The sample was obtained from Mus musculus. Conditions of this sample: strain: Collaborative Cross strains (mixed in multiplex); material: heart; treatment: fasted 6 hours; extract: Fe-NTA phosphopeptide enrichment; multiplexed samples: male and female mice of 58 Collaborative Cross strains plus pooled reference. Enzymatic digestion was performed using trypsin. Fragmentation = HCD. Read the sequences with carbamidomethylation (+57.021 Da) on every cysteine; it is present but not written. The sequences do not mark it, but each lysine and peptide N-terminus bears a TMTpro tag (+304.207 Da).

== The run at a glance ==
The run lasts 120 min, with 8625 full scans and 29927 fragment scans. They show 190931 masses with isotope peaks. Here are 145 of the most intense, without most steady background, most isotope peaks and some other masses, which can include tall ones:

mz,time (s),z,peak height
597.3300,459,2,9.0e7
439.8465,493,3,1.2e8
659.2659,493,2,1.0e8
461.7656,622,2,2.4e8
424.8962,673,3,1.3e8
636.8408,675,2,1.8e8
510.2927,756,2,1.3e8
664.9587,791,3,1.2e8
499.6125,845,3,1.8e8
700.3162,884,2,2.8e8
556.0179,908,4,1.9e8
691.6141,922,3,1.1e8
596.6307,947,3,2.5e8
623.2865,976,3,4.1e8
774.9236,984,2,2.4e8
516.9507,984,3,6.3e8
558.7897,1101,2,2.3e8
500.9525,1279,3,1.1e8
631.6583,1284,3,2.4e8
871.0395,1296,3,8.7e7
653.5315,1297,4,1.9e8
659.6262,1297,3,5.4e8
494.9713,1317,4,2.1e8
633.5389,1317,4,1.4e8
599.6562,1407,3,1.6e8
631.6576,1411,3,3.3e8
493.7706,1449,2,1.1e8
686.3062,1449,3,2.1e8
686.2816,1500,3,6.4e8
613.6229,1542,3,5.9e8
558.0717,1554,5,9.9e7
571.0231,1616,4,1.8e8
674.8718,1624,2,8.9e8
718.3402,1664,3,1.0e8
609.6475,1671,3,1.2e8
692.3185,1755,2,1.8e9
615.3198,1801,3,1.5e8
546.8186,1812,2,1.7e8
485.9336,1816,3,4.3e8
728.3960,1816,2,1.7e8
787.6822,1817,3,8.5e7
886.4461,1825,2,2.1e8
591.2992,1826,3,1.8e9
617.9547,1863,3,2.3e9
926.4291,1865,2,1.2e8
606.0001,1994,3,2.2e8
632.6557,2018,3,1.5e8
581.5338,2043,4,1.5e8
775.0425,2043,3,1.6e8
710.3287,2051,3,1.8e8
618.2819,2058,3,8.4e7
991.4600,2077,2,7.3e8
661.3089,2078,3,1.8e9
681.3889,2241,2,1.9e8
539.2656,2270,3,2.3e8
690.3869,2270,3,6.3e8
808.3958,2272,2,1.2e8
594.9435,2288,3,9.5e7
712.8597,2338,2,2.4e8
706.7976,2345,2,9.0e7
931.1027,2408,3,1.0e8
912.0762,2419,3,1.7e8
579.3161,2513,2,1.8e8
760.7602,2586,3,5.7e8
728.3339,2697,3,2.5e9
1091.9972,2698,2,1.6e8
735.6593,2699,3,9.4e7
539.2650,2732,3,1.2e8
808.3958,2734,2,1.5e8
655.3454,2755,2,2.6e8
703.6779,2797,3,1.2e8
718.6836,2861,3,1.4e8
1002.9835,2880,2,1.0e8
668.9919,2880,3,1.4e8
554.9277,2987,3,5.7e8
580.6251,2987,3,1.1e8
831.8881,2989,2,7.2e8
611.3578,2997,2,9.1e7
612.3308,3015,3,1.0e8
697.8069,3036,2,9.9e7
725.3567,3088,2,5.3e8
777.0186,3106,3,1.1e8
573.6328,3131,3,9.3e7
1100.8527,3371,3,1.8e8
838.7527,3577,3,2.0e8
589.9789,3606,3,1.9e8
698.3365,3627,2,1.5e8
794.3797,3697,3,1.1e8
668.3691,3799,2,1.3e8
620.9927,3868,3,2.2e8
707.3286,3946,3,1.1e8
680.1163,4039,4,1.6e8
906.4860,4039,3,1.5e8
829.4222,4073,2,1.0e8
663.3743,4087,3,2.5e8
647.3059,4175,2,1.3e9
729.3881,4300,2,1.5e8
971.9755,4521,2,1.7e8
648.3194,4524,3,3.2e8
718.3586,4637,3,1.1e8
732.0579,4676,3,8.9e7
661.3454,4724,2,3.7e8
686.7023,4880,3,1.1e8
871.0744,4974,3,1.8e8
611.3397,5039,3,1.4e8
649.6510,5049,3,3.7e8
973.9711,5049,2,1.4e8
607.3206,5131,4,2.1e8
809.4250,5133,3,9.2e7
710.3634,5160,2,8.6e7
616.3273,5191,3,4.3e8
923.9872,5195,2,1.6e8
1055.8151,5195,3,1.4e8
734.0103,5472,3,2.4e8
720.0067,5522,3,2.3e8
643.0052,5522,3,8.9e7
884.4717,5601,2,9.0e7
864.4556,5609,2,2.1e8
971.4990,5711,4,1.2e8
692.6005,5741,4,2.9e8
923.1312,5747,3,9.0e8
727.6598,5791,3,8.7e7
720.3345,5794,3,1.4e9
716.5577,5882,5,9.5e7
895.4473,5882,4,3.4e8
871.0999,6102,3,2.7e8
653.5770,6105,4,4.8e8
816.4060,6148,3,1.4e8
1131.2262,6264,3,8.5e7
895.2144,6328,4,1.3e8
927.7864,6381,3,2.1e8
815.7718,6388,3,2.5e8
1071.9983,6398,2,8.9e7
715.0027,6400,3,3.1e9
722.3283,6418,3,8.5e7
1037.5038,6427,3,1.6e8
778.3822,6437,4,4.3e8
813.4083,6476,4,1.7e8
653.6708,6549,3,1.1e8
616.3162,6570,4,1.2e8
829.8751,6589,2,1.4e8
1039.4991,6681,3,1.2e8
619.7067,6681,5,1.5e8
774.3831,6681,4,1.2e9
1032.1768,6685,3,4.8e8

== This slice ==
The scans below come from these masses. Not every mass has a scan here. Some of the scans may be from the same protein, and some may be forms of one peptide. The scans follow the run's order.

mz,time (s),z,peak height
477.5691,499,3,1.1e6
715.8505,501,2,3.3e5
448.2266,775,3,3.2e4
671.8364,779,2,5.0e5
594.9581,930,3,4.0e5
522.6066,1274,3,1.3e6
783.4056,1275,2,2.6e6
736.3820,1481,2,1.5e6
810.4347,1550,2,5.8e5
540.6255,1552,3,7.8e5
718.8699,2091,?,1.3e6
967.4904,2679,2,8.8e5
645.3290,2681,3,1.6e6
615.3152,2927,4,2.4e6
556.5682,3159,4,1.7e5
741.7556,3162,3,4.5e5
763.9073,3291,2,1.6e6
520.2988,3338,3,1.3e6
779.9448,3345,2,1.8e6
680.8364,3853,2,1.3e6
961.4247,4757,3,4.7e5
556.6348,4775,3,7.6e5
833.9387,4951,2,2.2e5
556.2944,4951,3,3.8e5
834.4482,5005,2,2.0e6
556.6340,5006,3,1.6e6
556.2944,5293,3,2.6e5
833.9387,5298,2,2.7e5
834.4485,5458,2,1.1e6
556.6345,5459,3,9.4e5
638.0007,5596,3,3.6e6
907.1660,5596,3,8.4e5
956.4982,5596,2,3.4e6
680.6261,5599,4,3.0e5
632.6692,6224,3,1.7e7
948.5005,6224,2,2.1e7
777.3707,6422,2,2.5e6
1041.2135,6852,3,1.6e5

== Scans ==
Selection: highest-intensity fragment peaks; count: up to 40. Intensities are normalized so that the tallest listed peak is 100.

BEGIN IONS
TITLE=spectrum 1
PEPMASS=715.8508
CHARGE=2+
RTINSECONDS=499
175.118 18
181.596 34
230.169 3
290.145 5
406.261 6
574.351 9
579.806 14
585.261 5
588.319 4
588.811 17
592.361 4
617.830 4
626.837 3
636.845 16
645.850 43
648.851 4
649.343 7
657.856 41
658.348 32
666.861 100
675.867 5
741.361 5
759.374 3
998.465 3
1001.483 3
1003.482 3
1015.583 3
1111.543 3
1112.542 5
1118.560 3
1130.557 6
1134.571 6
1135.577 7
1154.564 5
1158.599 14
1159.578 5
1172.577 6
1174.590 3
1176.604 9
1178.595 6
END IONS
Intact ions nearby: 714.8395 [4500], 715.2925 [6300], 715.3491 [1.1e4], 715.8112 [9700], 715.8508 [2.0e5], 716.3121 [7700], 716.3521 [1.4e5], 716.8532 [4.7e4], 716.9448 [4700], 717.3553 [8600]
Peak assignments: 175.118: y_1; 290.145: y_2; 406.261: b_1; 592.361: b_3; 741.361: y_6-H3PO4; 574.351: b_3-H2O; 1158.599: b_8-H3PO4; 579.806: b_8-H3PO4(2+); 666.861: parent-H3PO4(2+)
Putative peptide: TVSPS[Phospho]REDR
Estimated probability: 0.60
Other possibilities: TVS[Phospho]PSREDR (confidence 0.40)
Positional isomers that this scan does not fully resolve.
Protein: Acetyl-CoA carboxylase 2 (Acacb, E9Q4Z2)

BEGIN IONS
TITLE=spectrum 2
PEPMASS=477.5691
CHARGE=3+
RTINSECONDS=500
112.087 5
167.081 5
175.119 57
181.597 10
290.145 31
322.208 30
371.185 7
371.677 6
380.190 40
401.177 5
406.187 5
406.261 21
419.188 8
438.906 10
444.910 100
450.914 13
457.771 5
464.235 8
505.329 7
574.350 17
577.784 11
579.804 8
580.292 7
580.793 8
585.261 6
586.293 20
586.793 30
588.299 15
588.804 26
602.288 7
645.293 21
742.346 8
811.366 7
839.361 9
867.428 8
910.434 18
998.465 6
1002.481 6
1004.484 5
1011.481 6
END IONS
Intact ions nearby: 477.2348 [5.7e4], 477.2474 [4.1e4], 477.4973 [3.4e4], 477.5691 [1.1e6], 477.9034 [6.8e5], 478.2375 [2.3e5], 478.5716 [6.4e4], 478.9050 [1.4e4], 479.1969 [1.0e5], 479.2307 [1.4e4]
Peak assignments: 175.119: y_1; 290.145: y_2; 419.188: y_3; 380.190: y_6(2+); 406.261: b_1; 505.329: b_2; 401.177: y_3-H2O; 645.293: y_5-NH3; 742.346: y_6-NH3; 371.185: y_6-H2O(2+); 371.677: y_6-NH3(2+); 464.235: y_8-H3PO4(2+); 574.350: b_3-H3PO4; 457.771: b_6-H3PO4(2+); 579.804: b_8-H3PO4(2+); 444.910: parent-H3PO4(3+); 585.261: int. PSRED; 112.087: R-NH3 immonium
Putative peptide: TVS[Phospho]PSREDR
Estimated probability: 0.99
Protein: Acetyl-CoA carboxylase 2 (Acacb, E9Q4Z2)

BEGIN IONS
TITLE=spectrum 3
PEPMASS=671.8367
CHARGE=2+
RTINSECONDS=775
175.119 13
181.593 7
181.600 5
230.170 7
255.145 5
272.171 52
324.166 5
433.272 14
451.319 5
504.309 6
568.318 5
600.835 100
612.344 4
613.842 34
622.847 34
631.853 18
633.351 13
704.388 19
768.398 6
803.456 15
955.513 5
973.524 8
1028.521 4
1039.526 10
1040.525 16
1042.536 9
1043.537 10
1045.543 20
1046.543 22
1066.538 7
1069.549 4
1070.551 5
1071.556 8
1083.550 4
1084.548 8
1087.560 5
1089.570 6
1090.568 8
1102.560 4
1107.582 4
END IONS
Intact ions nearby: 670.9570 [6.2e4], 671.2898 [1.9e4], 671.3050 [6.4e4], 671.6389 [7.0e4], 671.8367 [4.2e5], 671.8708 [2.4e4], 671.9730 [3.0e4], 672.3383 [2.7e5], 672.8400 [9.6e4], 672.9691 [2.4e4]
Peak assignments: 175.119: y_1; 272.171: y_2; 433.272: b_1; 504.309: b_2; 633.351: b_3; 704.388: b_4; 803.456: b_5; 255.145: y_2-NH3; 612.344: y_6-H3PO4; 973.524: b_7-H3PO4; 622.847: parent-H3PO4(2+)
Putative peptide: QAEAVTS[Phospho]PR
Estimated probability: 0.98
Protein: Tyrosine 3-monooxygenase (Th, P24529)

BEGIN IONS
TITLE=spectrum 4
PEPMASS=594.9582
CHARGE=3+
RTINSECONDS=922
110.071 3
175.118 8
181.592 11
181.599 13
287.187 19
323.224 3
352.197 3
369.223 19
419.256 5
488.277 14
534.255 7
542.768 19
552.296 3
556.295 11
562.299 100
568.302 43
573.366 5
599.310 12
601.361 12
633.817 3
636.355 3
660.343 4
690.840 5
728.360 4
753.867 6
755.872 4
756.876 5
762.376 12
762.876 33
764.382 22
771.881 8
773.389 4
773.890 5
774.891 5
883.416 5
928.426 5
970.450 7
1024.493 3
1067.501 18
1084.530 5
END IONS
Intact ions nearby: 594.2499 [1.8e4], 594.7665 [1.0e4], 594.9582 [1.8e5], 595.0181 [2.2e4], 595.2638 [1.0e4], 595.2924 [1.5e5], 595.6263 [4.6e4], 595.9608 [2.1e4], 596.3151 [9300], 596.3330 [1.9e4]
Peak assignments: 175.118: y_1; 369.223: y_3; 1084.530: y_9; 542.768: y_9(2+); 599.310: y_10(2+); 419.256: b_1; 883.416: b_5; 970.450: b_6; 352.197: y_3-NH3; 636.355: y_5-NH3; 1067.501: y_9-NH3; 534.255: y_9-NH3(2+); 633.817: y_11-H3PO4(2+); 488.277: b_2-H3PO4; 601.361: b_3-H3PO4; 562.299: parent-H3PO4(3+)
Putative peptide: NS[Phospho]LPSSCQRPPR
Estimated probability: 0.99
Protein: Acetyl-CoA carboxylase 2 (Acacb, E9Q4Z2)

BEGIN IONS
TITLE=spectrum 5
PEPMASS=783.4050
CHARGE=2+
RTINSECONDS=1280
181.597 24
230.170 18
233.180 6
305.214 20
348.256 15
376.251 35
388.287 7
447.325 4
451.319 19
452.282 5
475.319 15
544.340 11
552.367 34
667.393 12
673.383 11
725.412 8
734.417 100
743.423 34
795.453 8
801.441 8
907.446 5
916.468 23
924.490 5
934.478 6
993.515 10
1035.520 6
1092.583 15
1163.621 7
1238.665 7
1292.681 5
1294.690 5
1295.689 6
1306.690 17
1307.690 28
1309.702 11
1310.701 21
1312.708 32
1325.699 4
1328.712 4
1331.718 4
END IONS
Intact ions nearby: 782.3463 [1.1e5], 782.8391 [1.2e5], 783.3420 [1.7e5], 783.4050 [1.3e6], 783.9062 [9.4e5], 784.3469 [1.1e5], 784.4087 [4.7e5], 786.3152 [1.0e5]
Peak assignments: 451.319: y_1; 552.367: y_2; 667.393: y_3; 795.453: y_4; 924.490: y_5; 376.251: b_1; 475.319: b_2; 993.515: y_6-H3PO4; 1092.583: y_7-H3PO4; 544.340: b_3-H3PO4; 673.383: b_4-H3PO4; 801.441: b_5-H3PO4; 916.468: b_6-H3PO4; 348.256: a_1; 447.325: a_2; 734.417: parent-H3PO4(2+); 305.214: intact tag
Putative peptide: AVS[Phospho]EQDTK
Estimated probability: 0.99
Protein: Tyrosine 3-monooxygenase (Th, P24529)

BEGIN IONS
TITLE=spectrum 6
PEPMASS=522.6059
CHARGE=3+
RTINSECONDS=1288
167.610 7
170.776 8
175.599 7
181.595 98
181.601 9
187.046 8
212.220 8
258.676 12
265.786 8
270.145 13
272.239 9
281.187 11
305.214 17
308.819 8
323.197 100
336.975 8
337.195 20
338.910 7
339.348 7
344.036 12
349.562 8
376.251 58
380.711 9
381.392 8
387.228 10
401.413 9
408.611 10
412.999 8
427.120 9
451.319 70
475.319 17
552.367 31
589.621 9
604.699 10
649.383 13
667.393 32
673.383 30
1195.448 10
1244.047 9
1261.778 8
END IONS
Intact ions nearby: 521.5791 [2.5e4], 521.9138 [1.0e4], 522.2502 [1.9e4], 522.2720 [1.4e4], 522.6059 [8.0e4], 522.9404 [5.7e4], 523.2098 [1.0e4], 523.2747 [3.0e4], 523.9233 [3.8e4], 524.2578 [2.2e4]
Same neutral mass as scan 5, at another charge and at about the same time. Recurring here: that scan's b_1, b_2, y_1, y_2 and y_3.
Peak assignments: 451.319: y_1; 552.367: y_2; 667.393: y_3; 376.251: b_1; 475.319: b_2; 649.383: y_3-H2O; 673.383: b_4-H3PO4; 305.214: intact tag
Putative peptide: AVS[Phospho]EQDTK
Estimated probability: 0.99
Protein: Tyrosine 3-monooxygenase (Th, P24529)

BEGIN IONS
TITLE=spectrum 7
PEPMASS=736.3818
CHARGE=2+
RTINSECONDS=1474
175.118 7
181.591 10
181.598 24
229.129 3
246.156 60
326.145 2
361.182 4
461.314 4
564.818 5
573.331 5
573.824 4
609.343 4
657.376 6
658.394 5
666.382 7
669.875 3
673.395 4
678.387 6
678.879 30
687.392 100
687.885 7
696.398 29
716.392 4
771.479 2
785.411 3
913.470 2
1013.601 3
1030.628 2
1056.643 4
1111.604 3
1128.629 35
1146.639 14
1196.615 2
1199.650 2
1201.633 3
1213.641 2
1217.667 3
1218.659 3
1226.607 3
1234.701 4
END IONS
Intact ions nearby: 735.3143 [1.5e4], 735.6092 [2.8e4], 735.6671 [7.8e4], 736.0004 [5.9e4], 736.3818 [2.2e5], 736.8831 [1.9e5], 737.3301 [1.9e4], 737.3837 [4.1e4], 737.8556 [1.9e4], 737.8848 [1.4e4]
Peak assignments: 175.118: y_1; 246.156: y_2; 361.182: y_3; 716.392: y_6; 461.314: b_1; 1226.607: b_7; 229.129: y_2-NH3; 785.411: y_7-H3PO4; 913.470: y_8-H3PO4; 658.394: b_3-H3PO4; 771.479: b_4-H3PO4; 1013.601: b_6-H3PO4; 1128.629: b_7-H3PO4; 564.818: b_7-H3PO4(2+); 687.392: parent-H3PO4(2+)
Putative peptide: RQS[Phospho]LIEDAR
Estimated probability: 0.99
Protein: Tyrosine 3-monooxygenase (Th, P24529)

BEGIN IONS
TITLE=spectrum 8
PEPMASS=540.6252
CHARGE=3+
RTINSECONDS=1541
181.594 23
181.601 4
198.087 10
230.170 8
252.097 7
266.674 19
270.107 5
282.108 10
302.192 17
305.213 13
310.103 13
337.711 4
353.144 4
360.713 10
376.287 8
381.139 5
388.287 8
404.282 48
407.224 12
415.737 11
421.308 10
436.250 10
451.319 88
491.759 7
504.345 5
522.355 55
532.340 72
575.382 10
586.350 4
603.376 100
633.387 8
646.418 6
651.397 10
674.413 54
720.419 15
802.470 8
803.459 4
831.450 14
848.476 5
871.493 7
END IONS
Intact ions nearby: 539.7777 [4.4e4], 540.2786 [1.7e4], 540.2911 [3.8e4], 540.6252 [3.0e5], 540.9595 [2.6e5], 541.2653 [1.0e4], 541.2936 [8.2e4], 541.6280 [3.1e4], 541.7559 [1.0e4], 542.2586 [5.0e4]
Peak assignments: 451.319: y_1; 522.355: y_2; 651.397: y_3; 404.282: b_1; 532.340: b_2; 603.376: b_3; 674.413: b_4; 802.470: b_5; 633.387: y_3-H2O; 720.419: y_4-H3PO4; 360.713: y_4-H3PO4(2+); 848.476: y_5-H3PO4; 586.350: b_3-NH3; 871.493: b_6-H3PO4; 376.287: a_1; 504.345: a_2; 575.382: a_3; 646.418: a_4; 305.213: intact tag
Putative peptide: VQAAQS[Phospho]EAK
Estimated probability: 0.99
Protein: MICOS complex subunit Mic60 (Immt, Q8CAQ8)

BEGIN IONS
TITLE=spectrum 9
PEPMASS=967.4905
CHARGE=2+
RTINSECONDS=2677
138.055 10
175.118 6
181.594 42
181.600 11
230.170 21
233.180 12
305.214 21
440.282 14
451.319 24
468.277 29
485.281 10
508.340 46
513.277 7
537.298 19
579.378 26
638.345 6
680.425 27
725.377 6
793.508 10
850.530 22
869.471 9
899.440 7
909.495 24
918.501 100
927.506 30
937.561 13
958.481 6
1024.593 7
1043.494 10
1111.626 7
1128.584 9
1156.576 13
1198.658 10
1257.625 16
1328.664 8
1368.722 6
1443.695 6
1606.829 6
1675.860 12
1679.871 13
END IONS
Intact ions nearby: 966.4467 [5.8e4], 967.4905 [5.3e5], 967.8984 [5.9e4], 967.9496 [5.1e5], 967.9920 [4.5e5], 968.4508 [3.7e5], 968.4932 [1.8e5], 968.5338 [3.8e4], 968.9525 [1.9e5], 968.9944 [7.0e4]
Peak assignments: 451.319: y_1; 508.340: y_2; 579.378: y_3; 680.425: y_4; 793.508: y_5; 850.530: y_6; 937.561: y_7; 1024.593: y_8; 1111.626: y_9; 1198.658: y_10; 468.277: b_1; 1368.722: y_12-H3PO4; 537.298: b_2-H3PO4; 638.345: b_3-H3PO4; 725.377: b_4-H3PO4; 899.440: b_6-H3PO4; 1043.494: b_8-H3PO4; 1156.576: b_9-H3PO4; 1257.625: b_10-H3PO4; 1328.664: b_11-H3PO4; 440.282: a_1; 918.501: parent-H3PO4(2+); 958.481: parent-H2O(2+); 305.214: intact tag
Putative peptide: YS[Phospho]TSSSSGLTAGK
Estimated probability: 0.90
Other possibilities: YST[Phospho]SSSSGLTAGK (confidence 0.10)
Positional isomers that this scan does not fully resolve.
Protein: MICOS complex subunit Mic60 (Immt, Q8CAQ8)

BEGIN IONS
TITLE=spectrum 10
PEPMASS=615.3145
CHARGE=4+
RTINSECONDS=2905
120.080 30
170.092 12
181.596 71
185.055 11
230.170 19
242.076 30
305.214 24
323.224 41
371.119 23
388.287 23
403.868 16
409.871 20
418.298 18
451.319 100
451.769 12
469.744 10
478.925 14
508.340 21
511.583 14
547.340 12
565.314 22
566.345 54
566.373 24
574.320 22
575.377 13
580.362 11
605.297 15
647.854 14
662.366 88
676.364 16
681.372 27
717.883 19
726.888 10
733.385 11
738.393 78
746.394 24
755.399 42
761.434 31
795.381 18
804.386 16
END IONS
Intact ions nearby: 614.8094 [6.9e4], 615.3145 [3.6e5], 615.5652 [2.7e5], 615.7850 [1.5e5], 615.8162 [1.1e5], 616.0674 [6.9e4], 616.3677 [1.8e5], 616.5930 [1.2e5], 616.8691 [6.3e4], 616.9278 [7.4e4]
Peak assignments: none made
Putative peptide: no confident match

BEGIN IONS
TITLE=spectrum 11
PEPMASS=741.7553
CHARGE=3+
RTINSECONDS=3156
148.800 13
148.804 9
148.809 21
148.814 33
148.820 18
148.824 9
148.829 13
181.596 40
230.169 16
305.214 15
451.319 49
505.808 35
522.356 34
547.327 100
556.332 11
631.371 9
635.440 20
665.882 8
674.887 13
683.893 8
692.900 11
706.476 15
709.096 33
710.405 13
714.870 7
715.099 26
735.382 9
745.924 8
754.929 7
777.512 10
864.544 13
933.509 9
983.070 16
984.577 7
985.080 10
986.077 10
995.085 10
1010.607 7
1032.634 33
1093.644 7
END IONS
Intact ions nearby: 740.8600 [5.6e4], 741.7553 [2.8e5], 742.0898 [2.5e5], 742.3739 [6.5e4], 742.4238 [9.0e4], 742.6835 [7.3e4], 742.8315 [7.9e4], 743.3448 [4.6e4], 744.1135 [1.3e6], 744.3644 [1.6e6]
Peak assignments: 451.319: y_1; 522.356: y_2; 635.440: y_3; 706.476: y_4; 777.512: y_5; 864.544: y_6; 1032.634: y_8; 1010.607: b_4; 505.808: b_4(2+); 1093.644: b_5-H3PO4; 547.327: b_5-H3PO4(2+); 631.371: b_7-H3PO4(2+); 674.887: b_8-H3PO4(2+); 714.870: b_8-H2O(2+); 710.405: b_9-H3PO4(2+); 745.924: b_10-H3PO4(2+); 709.096: parent-H3PO4(3+); 305.214: intact tag
Putative peptide: TKGDT[Phospho]PASAALAK
Estimated probability: 0.99
Protein: a variant or close relative of MICOS complex subunit Mic60 (Immt, Q8CAQ8)

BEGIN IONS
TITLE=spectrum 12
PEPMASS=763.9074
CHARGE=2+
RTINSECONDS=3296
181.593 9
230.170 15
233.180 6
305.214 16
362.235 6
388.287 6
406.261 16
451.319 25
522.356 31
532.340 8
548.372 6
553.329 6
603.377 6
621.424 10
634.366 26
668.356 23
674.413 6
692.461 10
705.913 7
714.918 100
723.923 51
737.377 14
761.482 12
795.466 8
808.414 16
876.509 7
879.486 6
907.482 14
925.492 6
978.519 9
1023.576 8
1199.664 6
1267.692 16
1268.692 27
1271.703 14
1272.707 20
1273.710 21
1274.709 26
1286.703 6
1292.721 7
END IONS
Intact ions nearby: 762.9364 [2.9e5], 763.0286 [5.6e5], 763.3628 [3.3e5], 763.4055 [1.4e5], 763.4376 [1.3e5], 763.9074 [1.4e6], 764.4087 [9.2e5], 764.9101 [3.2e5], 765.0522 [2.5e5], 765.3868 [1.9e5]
Peak assignments: 451.319: y_1; 522.356: y_2; 621.424: y_3; 692.461: y_4; 406.261: b_1; 553.329: b_2; 668.356: b_3; 761.482: y_5-H3PO4; 876.509: y_6-H3PO4; 1023.576: y_7-H3PO4; 737.377: b_4-H3PO4; 808.414: b_5-H3PO4; 907.482: b_6-H3PO4; 978.519: b_7-H3PO4; 714.918: parent-H3PO4(2+); 305.214: intact tag
Putative peptide: TFDS[Phospho]AVAK
Estimated probability: 0.99
Protein: MICOS complex subunit Mic60 (Immt, Q8CAQ8)

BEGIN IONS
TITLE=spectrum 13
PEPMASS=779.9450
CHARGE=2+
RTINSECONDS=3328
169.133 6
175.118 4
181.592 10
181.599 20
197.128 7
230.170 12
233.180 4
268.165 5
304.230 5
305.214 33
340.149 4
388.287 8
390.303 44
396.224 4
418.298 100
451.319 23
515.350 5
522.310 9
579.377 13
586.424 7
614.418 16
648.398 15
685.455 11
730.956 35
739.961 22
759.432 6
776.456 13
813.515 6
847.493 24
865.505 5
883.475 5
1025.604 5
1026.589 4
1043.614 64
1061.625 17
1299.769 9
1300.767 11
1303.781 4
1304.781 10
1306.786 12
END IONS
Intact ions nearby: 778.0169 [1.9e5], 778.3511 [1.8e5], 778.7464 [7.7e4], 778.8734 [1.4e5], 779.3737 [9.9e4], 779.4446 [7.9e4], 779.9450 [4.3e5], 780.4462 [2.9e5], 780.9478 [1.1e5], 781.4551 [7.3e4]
Peak assignments: 451.319: y_1; 579.377: y_2; 418.298: b_1; 515.350: b_2; 614.418: b_3; 685.455: b_4; 813.515: b_5; 648.398: y_3-H3PO4; 776.456: y_4-H3PO4; 847.493: y_5-H3PO4; 1043.614: y_7-H3PO4; 522.310: y_7-H3PO4(2+); 390.303: a_1; 586.424: a_3; 730.956: parent-H3PO4(2+); 169.133: int. PV-CO; 197.128: int. PV; 268.165: int. PVA; 396.224: int. PVAQ; 305.214: intact tag
Putative peptide: LPVAQS[Phospho]QK
Estimated probability: 0.99
Protein: MICOS complex subunit Mic60 (Immt, Q8CAQ8)

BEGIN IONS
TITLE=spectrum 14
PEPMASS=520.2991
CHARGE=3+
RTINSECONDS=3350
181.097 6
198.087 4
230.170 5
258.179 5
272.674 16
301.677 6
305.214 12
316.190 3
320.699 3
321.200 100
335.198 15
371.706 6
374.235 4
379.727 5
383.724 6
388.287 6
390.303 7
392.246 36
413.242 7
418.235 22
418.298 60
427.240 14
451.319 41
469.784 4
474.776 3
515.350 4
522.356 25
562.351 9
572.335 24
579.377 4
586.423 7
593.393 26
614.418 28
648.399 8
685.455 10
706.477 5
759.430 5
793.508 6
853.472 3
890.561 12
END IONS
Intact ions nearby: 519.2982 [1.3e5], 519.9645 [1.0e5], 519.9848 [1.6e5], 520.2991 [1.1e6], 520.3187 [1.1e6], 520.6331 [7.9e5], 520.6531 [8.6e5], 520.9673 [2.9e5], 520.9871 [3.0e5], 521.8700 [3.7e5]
The same neutral mass as scan 13, in a different charge state and at about the same time. Shared peaks include scan 13's b_1, b_2, b_3, b_4, y_1 and y_2.
Peak assignments: 451.319: y_1; 579.377: y_2; 418.298: b_1; 515.350: b_2; 614.418: b_3; 685.455: b_4; 562.351: y_2-NH3; 648.399: y_3-H3PO4; 390.303: a_1; 586.423: a_3; 305.214: intact tag
Putative peptide: LPVAQS[Phospho]QK
Estimated probability: 0.99
Protein: MICOS complex subunit Mic60 (Immt, Q8CAQ8)

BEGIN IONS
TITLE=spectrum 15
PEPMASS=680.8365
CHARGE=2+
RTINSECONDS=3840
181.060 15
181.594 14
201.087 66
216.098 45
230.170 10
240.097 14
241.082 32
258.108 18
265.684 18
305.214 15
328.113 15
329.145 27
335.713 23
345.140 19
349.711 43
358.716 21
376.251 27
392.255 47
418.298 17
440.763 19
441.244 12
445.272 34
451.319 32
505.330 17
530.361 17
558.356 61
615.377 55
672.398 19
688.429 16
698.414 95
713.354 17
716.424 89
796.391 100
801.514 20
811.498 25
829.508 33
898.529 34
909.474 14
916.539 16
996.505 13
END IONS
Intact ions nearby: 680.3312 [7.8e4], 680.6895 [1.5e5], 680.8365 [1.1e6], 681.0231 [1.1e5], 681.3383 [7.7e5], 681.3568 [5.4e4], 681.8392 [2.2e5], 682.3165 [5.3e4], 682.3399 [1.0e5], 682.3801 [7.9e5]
Peak assignments: 376.251: b_1; 713.354: b_4; 201.087: y_2-H2O; 329.145: y_3-H2O; 445.272: b_2-H3PO4; 558.356: b_3-H3PO4; 615.377: b_4-H3PO4; 716.424: b_5-H3PO4; 796.391: b_5-H2O; 829.508: b_6-H3PO4; 909.474: b_6-H2O; 916.539: b_7-H3PO4; 996.505: b_7-H2O; 216.098: int. SQ; 240.097: int. QE-H2O; 258.108: int. QE; 345.140: int. SQE; 305.214: intact tag
Putative peptide: AS[Phospho]LGTLSQEA
Estimated probability: 0.99
Protein: Acetyl-CoA carboxylase 2 (Acacb, E9Q4Z2)

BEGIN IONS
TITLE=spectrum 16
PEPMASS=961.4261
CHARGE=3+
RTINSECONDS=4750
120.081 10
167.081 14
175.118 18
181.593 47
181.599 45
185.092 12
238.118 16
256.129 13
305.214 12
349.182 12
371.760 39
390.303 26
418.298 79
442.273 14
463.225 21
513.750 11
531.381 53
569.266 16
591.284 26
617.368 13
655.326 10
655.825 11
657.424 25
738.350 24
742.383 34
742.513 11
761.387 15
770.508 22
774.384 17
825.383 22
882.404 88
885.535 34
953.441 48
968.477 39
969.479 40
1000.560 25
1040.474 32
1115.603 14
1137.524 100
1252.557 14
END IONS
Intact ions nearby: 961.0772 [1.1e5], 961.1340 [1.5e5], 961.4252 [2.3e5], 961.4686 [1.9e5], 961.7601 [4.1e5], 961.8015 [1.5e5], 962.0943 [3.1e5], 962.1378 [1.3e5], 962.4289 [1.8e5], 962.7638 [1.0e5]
Peak assignments: 175.118: y_1; 349.182: y_3; 463.225: y_4; 591.284: y_5; 738.350: y_6; 825.383: y_7; 882.404: y_8; 953.441: y_9; 1040.474: y_10; 1137.524: y_11; 569.266: y_11(2+); 1252.557: y_12; 418.298: b_1; 531.381: b_2; 657.424: b_4-H3PO4; 770.508: b_5-H3PO4; 885.535: b_6-H3PO4; 1000.560: b_7-H3PO4; 390.303: a_1; 167.081: int. PS-H2O; 185.092: int. PS; 238.118: int. PSA-H2O; 256.129: int. PSA; 120.081: F immonium; 305.214: intact tag
Putative peptide: ILGS[Phospho]LDDNSSDEDPSAGSFQNSSR
Estimated probability: 0.99
Protein: Acetyl-CoA carboxylase 2 (Acacb, E9Q4Z2)

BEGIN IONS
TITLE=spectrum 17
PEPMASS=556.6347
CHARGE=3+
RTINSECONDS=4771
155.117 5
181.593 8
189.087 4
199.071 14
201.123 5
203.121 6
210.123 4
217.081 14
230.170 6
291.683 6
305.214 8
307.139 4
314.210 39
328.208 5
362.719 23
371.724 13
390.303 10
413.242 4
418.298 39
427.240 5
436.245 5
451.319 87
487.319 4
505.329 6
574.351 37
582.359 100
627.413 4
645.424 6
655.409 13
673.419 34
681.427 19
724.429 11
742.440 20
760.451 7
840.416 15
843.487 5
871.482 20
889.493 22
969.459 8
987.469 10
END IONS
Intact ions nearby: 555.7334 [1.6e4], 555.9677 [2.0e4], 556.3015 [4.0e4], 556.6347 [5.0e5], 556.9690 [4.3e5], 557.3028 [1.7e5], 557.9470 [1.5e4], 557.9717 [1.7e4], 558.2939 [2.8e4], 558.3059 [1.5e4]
Peak assignments: 451.319: y_1; 582.359: y_2; 291.683: y_2(2+); 681.427: y_3; 418.298: b_1; 505.329: b_2; 987.469: b_6; 487.319: b_2-H2O; 574.351: b_3-H3PO4; 673.419: b_4-H3PO4; 760.451: b_5-H3PO4; 840.416: b_5-H2O; 889.493: b_6-H3PO4; 969.459: b_6-H2O; 390.303: a_1; 189.087: int. SE-CO; 199.071: int. SE-H2O; 217.081: int. SE; 305.214: intact tag
Putative peptide: ISS[Phospho]VSEVMK
Estimated probability: 0.95
Protein: MICOS complex subunit Mic60 (Immt, Q8CAQ8)

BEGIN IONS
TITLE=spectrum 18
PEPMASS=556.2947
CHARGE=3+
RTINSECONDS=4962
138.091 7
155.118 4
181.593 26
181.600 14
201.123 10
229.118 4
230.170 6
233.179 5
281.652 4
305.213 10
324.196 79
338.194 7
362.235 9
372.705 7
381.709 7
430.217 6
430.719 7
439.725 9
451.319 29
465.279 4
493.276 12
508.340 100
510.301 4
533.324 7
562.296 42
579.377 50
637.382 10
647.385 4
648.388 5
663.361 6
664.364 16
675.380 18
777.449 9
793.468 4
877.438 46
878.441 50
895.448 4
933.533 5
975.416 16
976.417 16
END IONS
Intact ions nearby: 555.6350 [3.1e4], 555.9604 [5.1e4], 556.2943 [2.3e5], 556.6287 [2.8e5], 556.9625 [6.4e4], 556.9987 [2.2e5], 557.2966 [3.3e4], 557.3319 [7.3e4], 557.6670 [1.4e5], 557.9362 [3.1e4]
Peak assignments: 451.319: y_1; 508.340: y_2; 579.377: y_3; 362.235: b_1; 493.276: b_2; 975.416: b_6; 562.296: b_3-H3PO4; 675.380: b_4-H3PO4; 877.438: b_6-H3PO4; 465.279: a_2; 201.123: int. IS; 229.118: int. DL; 305.213: intact tag; 878.441: b_6-H3PO4 iso1; 976.417: b_6 iso1
Putative peptide: GMS[Phospho]ISDLAGK
Estimated probability: 0.99
Protein: MICOS complex subunit Mic60 (Immt, Q8CAQ8)

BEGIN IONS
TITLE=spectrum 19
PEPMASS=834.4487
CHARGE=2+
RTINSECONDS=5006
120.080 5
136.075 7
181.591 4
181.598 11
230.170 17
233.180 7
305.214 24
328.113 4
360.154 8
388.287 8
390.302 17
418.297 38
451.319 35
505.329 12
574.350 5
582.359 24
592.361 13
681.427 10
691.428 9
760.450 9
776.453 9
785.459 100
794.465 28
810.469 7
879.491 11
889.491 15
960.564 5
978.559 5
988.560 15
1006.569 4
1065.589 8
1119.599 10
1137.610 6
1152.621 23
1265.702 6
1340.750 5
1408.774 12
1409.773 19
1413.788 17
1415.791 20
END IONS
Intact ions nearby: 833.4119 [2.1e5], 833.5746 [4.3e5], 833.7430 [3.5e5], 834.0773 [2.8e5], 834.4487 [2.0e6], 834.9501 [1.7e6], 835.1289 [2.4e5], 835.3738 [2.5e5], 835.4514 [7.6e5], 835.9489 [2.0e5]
Same neutral mass as scan 17, in a different charge state, but 4 min later. A modification may sit on another residue here, which would move the fragments between the two sites. The peaks in common include scan 17's b_1, b_2, y_1, y_2 and y_3.
Peak assignments: 451.319: y_1; 582.359: y_2; 681.427: y_3; 810.469: y_4; 418.297: b_1; 505.329: b_2; 592.361: b_3; 691.428: b_4; 879.491: y_5-H3PO4; 978.559: y_6-H3PO4; 1065.589: y_7-H3PO4; 1152.621: y_8-H3PO4; 574.350: b_3-H2O; 760.450: b_5-H3PO4; 889.491: b_6-H3PO4; 988.560: b_7-H3PO4; 1119.599: b_8-H3PO4; 390.302: a_1; 785.459: parent-H3PO4(2+); 305.214: intact tag
Putative peptide: ISSVS[Phospho]EVMK
Estimated probability: 0.99
Protein: MICOS complex subunit Mic60 (Immt, Q8CAQ8)

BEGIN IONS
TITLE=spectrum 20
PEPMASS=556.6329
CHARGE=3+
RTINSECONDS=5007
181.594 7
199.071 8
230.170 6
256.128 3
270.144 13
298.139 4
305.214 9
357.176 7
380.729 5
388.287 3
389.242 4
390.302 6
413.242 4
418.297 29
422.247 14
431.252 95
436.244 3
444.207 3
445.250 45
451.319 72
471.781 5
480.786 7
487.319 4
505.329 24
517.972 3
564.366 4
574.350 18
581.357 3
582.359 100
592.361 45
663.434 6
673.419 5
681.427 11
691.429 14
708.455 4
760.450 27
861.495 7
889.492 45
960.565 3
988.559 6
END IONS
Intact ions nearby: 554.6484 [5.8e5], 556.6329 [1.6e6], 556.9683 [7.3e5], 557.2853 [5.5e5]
Same precursor as scan 17, but 4 min later. A modification may sit on another residue here, which would move the fragments between the two sites. The peaks in common include that scan's b_1, b_2, y_1, y_2 and y_3.
Peak assignments: 451.319: y_1; 582.359: y_2; 681.427: y_3; 418.297: b_1; 505.329: b_2; 592.361: b_3; 691.429: b_4; 487.319: b_2-H2O; 574.350: b_3-H2O; 673.419: b_4-H2O; 760.450: b_5-H3PO4; 889.492: b_6-H3PO4; 988.559: b_7-H3PO4; 390.302: a_1; 564.366: a_3; 663.434: a_4; 305.214: intact tag
Putative peptide: ISSVS[Phospho]EVMK
Estimated probability: 0.99
Protein: MICOS complex subunit Mic60 (Immt, Q8CAQ8)

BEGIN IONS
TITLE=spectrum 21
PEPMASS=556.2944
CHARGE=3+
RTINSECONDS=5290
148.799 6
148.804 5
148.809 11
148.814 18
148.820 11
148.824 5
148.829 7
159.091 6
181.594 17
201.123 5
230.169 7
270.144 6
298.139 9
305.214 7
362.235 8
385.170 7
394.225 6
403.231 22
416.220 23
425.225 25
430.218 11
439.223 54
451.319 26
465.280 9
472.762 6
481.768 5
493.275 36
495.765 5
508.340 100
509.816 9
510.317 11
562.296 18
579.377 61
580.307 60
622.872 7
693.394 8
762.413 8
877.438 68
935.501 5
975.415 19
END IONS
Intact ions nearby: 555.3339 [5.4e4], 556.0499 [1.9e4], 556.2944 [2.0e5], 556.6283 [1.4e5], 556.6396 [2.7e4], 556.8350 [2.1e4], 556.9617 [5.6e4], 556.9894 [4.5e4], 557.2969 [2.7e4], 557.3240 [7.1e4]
The same precursor as scan 18, but 5 min later. A modification may sit on another residue here, which would move the fragments between the two sites. Shared peaks include that scan's b_1, b_2, b_6, y_1, y_2 and y_3.
Peak assignments: 451.319: y_1; 508.340: y_2; 579.377: y_3; 362.235: b_1; 493.275: b_2; 580.307: b_3; 693.394: b_4; 975.415: b_6; 562.296: b_3-H2O; 762.413: b_5-H3PO4; 877.438: b_6-H3PO4; 465.280: a_2; 201.123: int. SI; 305.214: intact tag
Putative peptide: GMSIS[Phospho]DLAGK
Estimated probability: 0.99
Protein: MICOS complex subunit Mic60 (Immt, Q8CAQ8)

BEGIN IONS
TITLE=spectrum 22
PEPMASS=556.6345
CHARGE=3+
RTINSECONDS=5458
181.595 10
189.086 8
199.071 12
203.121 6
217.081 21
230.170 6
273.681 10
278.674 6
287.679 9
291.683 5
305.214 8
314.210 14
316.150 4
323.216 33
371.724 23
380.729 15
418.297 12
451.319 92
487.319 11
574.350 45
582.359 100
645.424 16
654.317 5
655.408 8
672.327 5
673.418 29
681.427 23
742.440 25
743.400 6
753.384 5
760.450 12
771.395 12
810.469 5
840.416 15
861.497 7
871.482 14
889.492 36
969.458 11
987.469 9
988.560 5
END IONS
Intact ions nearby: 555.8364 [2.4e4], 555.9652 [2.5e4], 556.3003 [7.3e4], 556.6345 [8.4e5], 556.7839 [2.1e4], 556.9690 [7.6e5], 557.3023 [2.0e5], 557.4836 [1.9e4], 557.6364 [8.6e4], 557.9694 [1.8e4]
The same precursor as scan 17, but 11 min later. A modification may sit on another residue here, which would move the fragments between the two sites. Recurring here: scan 17's b_1, b_6, y_1, y_2, y_2(2+) and y_3.
Peak assignments: 451.319: y_1; 582.359: y_2; 291.683: y_2(2+); 681.427: y_3; 810.469: y_4; 418.297: b_1; 672.327: b_3; 771.395: b_4; 987.469: b_6; 487.319: b_2-H3PO4; 574.350: b_3-H3PO4; 654.317: b_3-H2O; 673.418: b_4-H3PO4; 753.384: b_4-H2O; 760.450: b_5-H3PO4; 840.416: b_5-H2O; 889.492: b_6-H3PO4; 969.458: b_6-H2O; 988.560: b_7-H3PO4; 743.400: a_4; 189.086: int. SE-CO; 199.071: int. SE-H2O; 217.081: int. SE; 316.150: int. VSE; 305.214: intact tag
Putative peptide: IS[Phospho]SVSEVMK
Estimated probability: 0.95
Protein: MICOS complex subunit Mic60 (Immt, Q8CAQ8)

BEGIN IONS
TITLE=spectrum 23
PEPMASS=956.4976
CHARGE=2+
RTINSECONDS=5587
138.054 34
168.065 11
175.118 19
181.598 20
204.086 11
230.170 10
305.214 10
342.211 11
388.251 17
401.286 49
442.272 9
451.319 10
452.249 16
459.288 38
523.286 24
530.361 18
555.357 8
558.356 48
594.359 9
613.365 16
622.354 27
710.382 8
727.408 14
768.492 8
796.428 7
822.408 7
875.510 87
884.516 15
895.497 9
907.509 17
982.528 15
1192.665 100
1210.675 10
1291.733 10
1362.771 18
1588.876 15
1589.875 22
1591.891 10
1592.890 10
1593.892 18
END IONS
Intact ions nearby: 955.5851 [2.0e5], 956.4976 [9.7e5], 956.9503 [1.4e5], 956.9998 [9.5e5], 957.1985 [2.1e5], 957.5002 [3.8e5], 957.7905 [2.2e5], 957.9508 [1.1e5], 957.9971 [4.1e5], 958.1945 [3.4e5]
Peak assignments: 175.118: y_1; 401.286: y_3; 613.365: y_5; 727.408: y_6; 452.249: b_1; 523.286: b_2; 622.354: b_3; 710.382: y_6-NH3; 796.428: y_7-H3PO4; 895.497: y_8-H3PO4; 982.528: y_9-H3PO4; 1192.665: y_11-H3PO4; 1291.733: y_12-H3PO4; 1362.771: y_13-H3PO4; 459.288: b_2-CH4SO; 558.356: b_3-CH4SO; 768.492: b_5-CH4SO; 594.359: a_3; 907.509: parent-H3PO4(2+); 305.214: intact tag
Putative peptide: M[Oxidation]AVPISVS[Phospho]NPDLLR
Estimated probability: 0.98
Protein: Acetyl-CoA carboxylase 2 (Acacb, E9Q4Z2)

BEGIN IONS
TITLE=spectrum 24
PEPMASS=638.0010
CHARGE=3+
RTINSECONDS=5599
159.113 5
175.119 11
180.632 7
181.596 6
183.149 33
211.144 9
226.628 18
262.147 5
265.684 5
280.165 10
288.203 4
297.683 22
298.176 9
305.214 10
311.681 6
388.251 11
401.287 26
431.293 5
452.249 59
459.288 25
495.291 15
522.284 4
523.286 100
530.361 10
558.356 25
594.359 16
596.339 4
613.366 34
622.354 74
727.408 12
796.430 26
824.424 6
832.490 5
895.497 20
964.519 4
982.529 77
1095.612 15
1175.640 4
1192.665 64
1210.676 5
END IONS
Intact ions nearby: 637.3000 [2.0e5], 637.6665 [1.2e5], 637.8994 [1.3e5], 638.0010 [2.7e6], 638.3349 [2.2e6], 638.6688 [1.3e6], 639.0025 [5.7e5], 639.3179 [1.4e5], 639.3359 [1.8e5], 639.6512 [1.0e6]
The same neutral mass as scan 23, at another charge and at about the same time. The peaks in common include scan 23's b_1, b_2, b_3, y_1, y_3, y_5 and y_6.
Peak assignments: 175.119: y_1; 288.203: y_2; 401.287: y_3; 613.366: y_5; 727.408: y_6; 452.249: b_1; 523.286: b_2; 622.354: b_3; 832.490: b_5; 596.339: y_5-NH3; 796.430: y_7-H3PO4; 895.497: y_8-H3PO4; 982.529: y_9-H3PO4; 1095.612: y_10-H3PO4; 1192.665: y_11-H3PO4; 459.288: b_2-CH4SO; 558.356: b_3-CH4SO; 495.291: a_2; 594.359: a_3; 183.149: int. PI-CO; 211.144: int. PI; 280.165: int. PIS-H2O; 298.176: int. PIS; 305.214: intact tag
Putative peptide: M[Oxidation]AVPISVS[Phospho]NPDLLR
Estimated probability: 0.99
Protein: Acetyl-CoA carboxylase 2 (Acacb, E9Q4Z2)

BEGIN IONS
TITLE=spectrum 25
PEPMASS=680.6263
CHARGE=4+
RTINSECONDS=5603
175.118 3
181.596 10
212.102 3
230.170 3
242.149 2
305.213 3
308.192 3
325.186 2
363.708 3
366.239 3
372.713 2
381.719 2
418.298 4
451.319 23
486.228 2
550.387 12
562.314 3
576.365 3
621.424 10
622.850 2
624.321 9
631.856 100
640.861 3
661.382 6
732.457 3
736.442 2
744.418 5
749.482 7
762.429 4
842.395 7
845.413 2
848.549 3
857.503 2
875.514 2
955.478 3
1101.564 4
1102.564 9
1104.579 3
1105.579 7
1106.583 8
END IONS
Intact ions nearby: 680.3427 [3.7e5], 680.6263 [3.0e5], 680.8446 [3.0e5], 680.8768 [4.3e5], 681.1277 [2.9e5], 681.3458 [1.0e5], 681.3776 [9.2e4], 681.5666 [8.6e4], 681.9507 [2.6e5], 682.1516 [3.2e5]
Peak assignments: 451.319: y_1; 550.387: y_2; 621.424: y_3; 749.482: y_4; 848.549: y_5; 486.228: b_1; 732.457: y_4-NH3; 562.314: b_3-H3PO4; 661.382: b_4-H3PO4; 762.429: b_5-H3PO4; 842.395: b_5-H2O; 875.514: b_6-H3PO4; 955.478: b_6-H2O; 242.149: int. AAV; 305.213: intact tag
Putative peptide: T[Phospho]SSVTLQTITAQNAAVQAVK
Estimated probability: 0.35
Other possibilities: TSS[Phospho]VTLQTITAQNAAVQAVK (confidence 0.35); TS[Phospho]SVTLQTITAQNAAVQAVK (confidence 0.30)
Positional isomers that this scan does not fully resolve.
Protein: MICOS complex subunit Mic60 (Immt, Q8CAQ8)

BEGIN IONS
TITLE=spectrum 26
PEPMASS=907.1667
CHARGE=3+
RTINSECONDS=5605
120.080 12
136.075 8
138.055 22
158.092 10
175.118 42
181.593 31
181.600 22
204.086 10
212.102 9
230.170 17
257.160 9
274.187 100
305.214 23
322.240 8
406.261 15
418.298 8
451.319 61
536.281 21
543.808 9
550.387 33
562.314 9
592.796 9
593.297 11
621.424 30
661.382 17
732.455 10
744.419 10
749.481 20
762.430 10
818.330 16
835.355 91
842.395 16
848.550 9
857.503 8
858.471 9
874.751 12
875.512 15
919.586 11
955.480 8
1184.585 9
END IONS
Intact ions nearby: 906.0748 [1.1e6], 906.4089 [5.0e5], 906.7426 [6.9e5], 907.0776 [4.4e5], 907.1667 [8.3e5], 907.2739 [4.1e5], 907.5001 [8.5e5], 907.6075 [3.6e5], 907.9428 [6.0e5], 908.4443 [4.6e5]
Peak assignments: 451.319: y_1; 550.387: y_2; 621.424: y_3; 749.481: y_4; 848.550: y_5; 919.586: y_6; 406.261: b_1; 732.455: y_4-NH3; 562.314: b_3-H3PO4; 661.382: b_4-H3PO4; 762.430: b_5-H3PO4; 842.395: b_5-H2O; 875.512: b_6-H3PO4; 955.480: b_6-H2O; 1184.585: b_8-H2O; 305.214: intact tag
Putative peptide: TSS[Phospho]VTLQTITAQNAAVQAVK
Estimated probability: 0.55
Other possibilities: TS[Phospho]SVTLQTITAQNAAVQAVK (confidence 0.40)
Positional isomers that this scan does not fully resolve.
Protein: MICOS complex subunit Mic60 (Immt, Q8CAQ8)

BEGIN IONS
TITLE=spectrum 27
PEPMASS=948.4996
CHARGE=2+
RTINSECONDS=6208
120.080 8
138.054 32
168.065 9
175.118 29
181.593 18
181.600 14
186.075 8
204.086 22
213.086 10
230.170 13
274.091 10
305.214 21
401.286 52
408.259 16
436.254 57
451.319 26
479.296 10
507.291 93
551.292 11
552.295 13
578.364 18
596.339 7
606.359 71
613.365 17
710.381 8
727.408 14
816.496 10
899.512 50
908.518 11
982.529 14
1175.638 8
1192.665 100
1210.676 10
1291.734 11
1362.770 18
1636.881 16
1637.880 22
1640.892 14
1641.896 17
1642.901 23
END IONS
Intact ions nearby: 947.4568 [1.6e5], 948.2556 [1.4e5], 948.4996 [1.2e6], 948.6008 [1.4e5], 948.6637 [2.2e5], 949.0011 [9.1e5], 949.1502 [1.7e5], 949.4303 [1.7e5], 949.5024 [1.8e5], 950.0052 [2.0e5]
Compared with scan 23, the neutral mass is about 16.00 Da lighter. The peaks in common include scan 23's y_1, y_3, y_5 and y_6. Moved by the same mass: scan 23's b_1 to 436.254, b_2 to 507.291, b_3 to 606.359.
Peak assignments: 175.118: y_1; 401.286: y_3; 613.365: y_5; 727.408: y_6; 436.254: b_1; 507.291: b_2; 606.359: b_3; 816.496: b_5; 596.339: y_5-NH3; 710.381: y_6-NH3; 982.529: y_9-H3PO4; 1192.665: y_11-H3PO4; 1291.734: y_12-H3PO4; 1362.770: y_13-H3PO4; 408.259: a_1; 479.296: a_2; 578.364: a_3; 899.512: parent-H3PO4(2+); 213.086: int. PD; 305.214: intact tag
Putative peptide: MAVPISVS[Phospho]NPDLLR
Estimated probability: 0.55
Other possibilities: MAVPIS[Phospho]VSNPDLLR (confidence 0.40)
Positional isomers that this scan does not fully resolve.
Protein: Acetyl-CoA carboxylase 2 (Acacb, E9Q4Z2)

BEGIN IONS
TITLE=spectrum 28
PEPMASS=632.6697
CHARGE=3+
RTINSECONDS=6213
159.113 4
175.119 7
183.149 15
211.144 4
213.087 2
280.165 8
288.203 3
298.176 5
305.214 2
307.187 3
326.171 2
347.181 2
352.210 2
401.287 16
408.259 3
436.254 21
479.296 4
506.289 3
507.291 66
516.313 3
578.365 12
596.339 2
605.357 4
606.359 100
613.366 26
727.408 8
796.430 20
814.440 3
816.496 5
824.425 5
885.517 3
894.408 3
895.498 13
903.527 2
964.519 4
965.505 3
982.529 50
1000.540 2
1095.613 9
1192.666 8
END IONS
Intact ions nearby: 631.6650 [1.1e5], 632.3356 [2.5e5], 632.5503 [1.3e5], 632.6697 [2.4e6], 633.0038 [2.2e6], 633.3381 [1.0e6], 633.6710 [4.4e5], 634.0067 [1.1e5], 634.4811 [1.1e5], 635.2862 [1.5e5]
Against scan 23, the neutral mass is about 15.99 Da lighter. Shared peaks include that scan's y_1, y_3, y_5 and y_6. Shifted by that mass: that scan's b_1 to 436.254, b_2 to 507.291, b_3 to 606.359.
Peak assignments: 175.119: y_1; 288.203: y_2; 401.287: y_3; 516.313: y_4; 613.366: y_5; 307.187: y_5(2+); 727.408: y_6; 894.408: y_7; 436.254: b_1; 507.291: b_2; 606.359: b_3; 816.496: b_5; 903.527: b_6; 596.339: y_5-NH3; 796.430: y_7-H3PO4; 895.498: y_8-H3PO4; 982.529: y_9-H3PO4; 1095.613: y_10-H3PO4; 1192.666: y_11-H3PO4; 885.517: b_6-H2O; 408.259: a_1; 479.296: a_2; 578.365: a_3; 183.149: int. PI-CO; 211.144: int. PI; 213.087: int. PD; 280.165: int. PIS-H2O; 298.176: int. PIS; 326.171: int. PDL; 305.214: intact tag
Putative peptide: MAVPISVS[Phospho]NPDLLR
Estimated probability: 0.99
Protein: Acetyl-CoA carboxylase 2 (Acacb, E9Q4Z2)

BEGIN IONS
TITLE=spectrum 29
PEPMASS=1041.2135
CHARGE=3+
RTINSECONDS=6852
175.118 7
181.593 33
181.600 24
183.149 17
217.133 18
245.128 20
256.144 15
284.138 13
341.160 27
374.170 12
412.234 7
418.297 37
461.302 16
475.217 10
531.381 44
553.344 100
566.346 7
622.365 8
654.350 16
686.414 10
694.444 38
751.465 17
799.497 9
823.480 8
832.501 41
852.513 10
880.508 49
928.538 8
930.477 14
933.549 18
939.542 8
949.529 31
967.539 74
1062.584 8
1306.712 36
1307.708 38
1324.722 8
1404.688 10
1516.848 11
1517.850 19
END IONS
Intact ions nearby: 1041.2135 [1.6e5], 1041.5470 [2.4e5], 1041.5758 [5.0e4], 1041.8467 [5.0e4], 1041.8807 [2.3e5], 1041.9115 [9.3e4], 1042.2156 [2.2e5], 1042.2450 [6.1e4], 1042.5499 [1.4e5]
Peak assignments: 175.118: y_1; 553.344: y_5; 930.477: y_8; 1404.688: y_12; 418.297: b_1; 531.381: b_2; 694.444: b_3; 751.465: b_4; 880.508: b_5; 967.539: b_6; 622.365: y_6-H3PO4; 832.501: y_8-H3PO4; 933.549: y_9-H3PO4; 1062.584: y_10-H3PO4; 1306.712: y_12-H3PO4; 1516.848: y_14-H3PO4; 949.529: b_6-H2O; 852.513: a_5; 939.542: a_6; 217.133: int. PF-CO; 245.128: int. PF; 256.144: int. PW-CO; 284.138: int. PW; 341.160: int. PWG; 374.170: int. PFE; 475.217: int. PFET; 1307.708: y_12-H3PO4 iso1; 1517.850: y_14-H3PO4 iso1
Putative peptide: LLYGESPWGVTPIPFETPLS[Phospho]PPIAR
Estimated probability: 0.99
Protein: Acetyl-CoA carboxylase 2 (Acacb, E9Q4Z2)
Probably mixed in: GVPQIEVTFDIDANGILNVSAVDK, 3+, precursor 1041.58. Ions: 461.302: b_2; 566.346: y_2; 686.414: b_4; 799.497: b_5; 823.480: y_5; 928.538: b_6

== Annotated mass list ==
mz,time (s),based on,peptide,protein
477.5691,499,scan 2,TVS[Phospho]PSREDR,Acacb
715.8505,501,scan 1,TVSPS[Phospho]REDR (site uncertain),Acacb
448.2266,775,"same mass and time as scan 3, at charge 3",QAEAVTS[Phospho]PR,Th
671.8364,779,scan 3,QAEAVTS[Phospho]PR,Th
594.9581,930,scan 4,NS[Phospho]LPSSCQRPPR,Acacb
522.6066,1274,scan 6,AVS[Phospho]EQDTK,Th
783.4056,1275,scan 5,AVS[Phospho]EQDTK,Th
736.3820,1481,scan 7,RQS[Phospho]LIEDAR,Th
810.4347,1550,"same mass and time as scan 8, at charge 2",VQAAQS[Phospho]EAK,Immt
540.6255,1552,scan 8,VQAAQS[Phospho]EAK,Immt
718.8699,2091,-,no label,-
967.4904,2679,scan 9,YS[Phospho]TSSSSGLTAGK (site uncertain),Immt
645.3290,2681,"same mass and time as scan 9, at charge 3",YS[Phospho]TSSSSGLTAGK (site uncertain),Immt
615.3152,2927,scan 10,no label,-
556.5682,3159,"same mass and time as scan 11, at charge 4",TKGDT[Phospho]PASAALAK,a variant or close relative of Immt
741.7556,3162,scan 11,TKGDT[Phospho]PASAALAK,a variant or close relative of Immt
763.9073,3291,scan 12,TFDS[Phospho]AVAK,Immt
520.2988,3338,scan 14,LPVAQS[Phospho]QK,Immt
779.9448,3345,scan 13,LPVAQS[Phospho]QK,Immt
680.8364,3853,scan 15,AS[Phospho]LGTLSQEA,Acacb
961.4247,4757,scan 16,ILGS[Phospho]LDDNSSDEDPSAGSFQNSSR,Acacb
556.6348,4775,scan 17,ISS[Phospho]VSEVMK,Immt
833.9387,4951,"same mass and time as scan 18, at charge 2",GMS[Phospho]ISDLAGK,Immt
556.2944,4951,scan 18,GMS[Phospho]ISDLAGK,Immt
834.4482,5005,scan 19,ISSVS[Phospho]EVMK,Immt
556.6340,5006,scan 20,ISSVS[Phospho]EVMK,Immt
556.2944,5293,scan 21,GMSIS[Phospho]DLAGK,Immt
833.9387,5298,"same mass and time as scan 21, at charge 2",GMSIS[Phospho]DLAGK,Immt
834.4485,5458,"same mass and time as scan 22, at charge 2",IS[Phospho]SVSEVMK,Immt
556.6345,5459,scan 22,IS[Phospho]SVSEVMK,Immt
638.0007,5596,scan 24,M[Oxidation]AVPISVS[Phospho]NPDLLR,Acacb
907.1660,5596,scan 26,TSS[Phospho]VTLQTITAQNAAVQAVK (site uncertain),Immt
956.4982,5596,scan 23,M[Oxidation]AVPISVS[Phospho]NPDLLR,Acacb
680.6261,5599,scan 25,T[Phospho]SSVTLQTITAQNAAVQAVK (site uncertain),Immt
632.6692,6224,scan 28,MAVPISVS[Phospho]NPDLLR,Acacb
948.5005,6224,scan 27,MAVPISVS[Phospho]NPDLLR (site uncertain),Acacb
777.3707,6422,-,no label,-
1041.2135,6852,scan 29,LLYGESPWGVTPIPFETPLS[Phospho]PPIAR,Acacb

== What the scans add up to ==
- Scans 1, 2, 4, 15, 16, 23, 24, 27, 28 and 29: 6 peptides of Acetyl-CoA carboxylase 2 (Acacb, E9Q4Z2). These scans cover residues 80-91, 134-142, 156-179, 184-193, 611-635 and 1325-1338 of its 2448 residues.
- Scans 3, 5, 6 and 7: 3 peptides of Tyrosine 3-monooxygenase (Th, P24529). These scans cover residues 17-33 and 38-46 of its 498 residues.
- Scans 8, 9, 11, 12, 13, 14, 17, 18, 19, 20, 21, 22, 25 and 26: 8 peptides of MICOS complex subunit Mic60 (Immt, Q8CAQ8) or of its close relatives.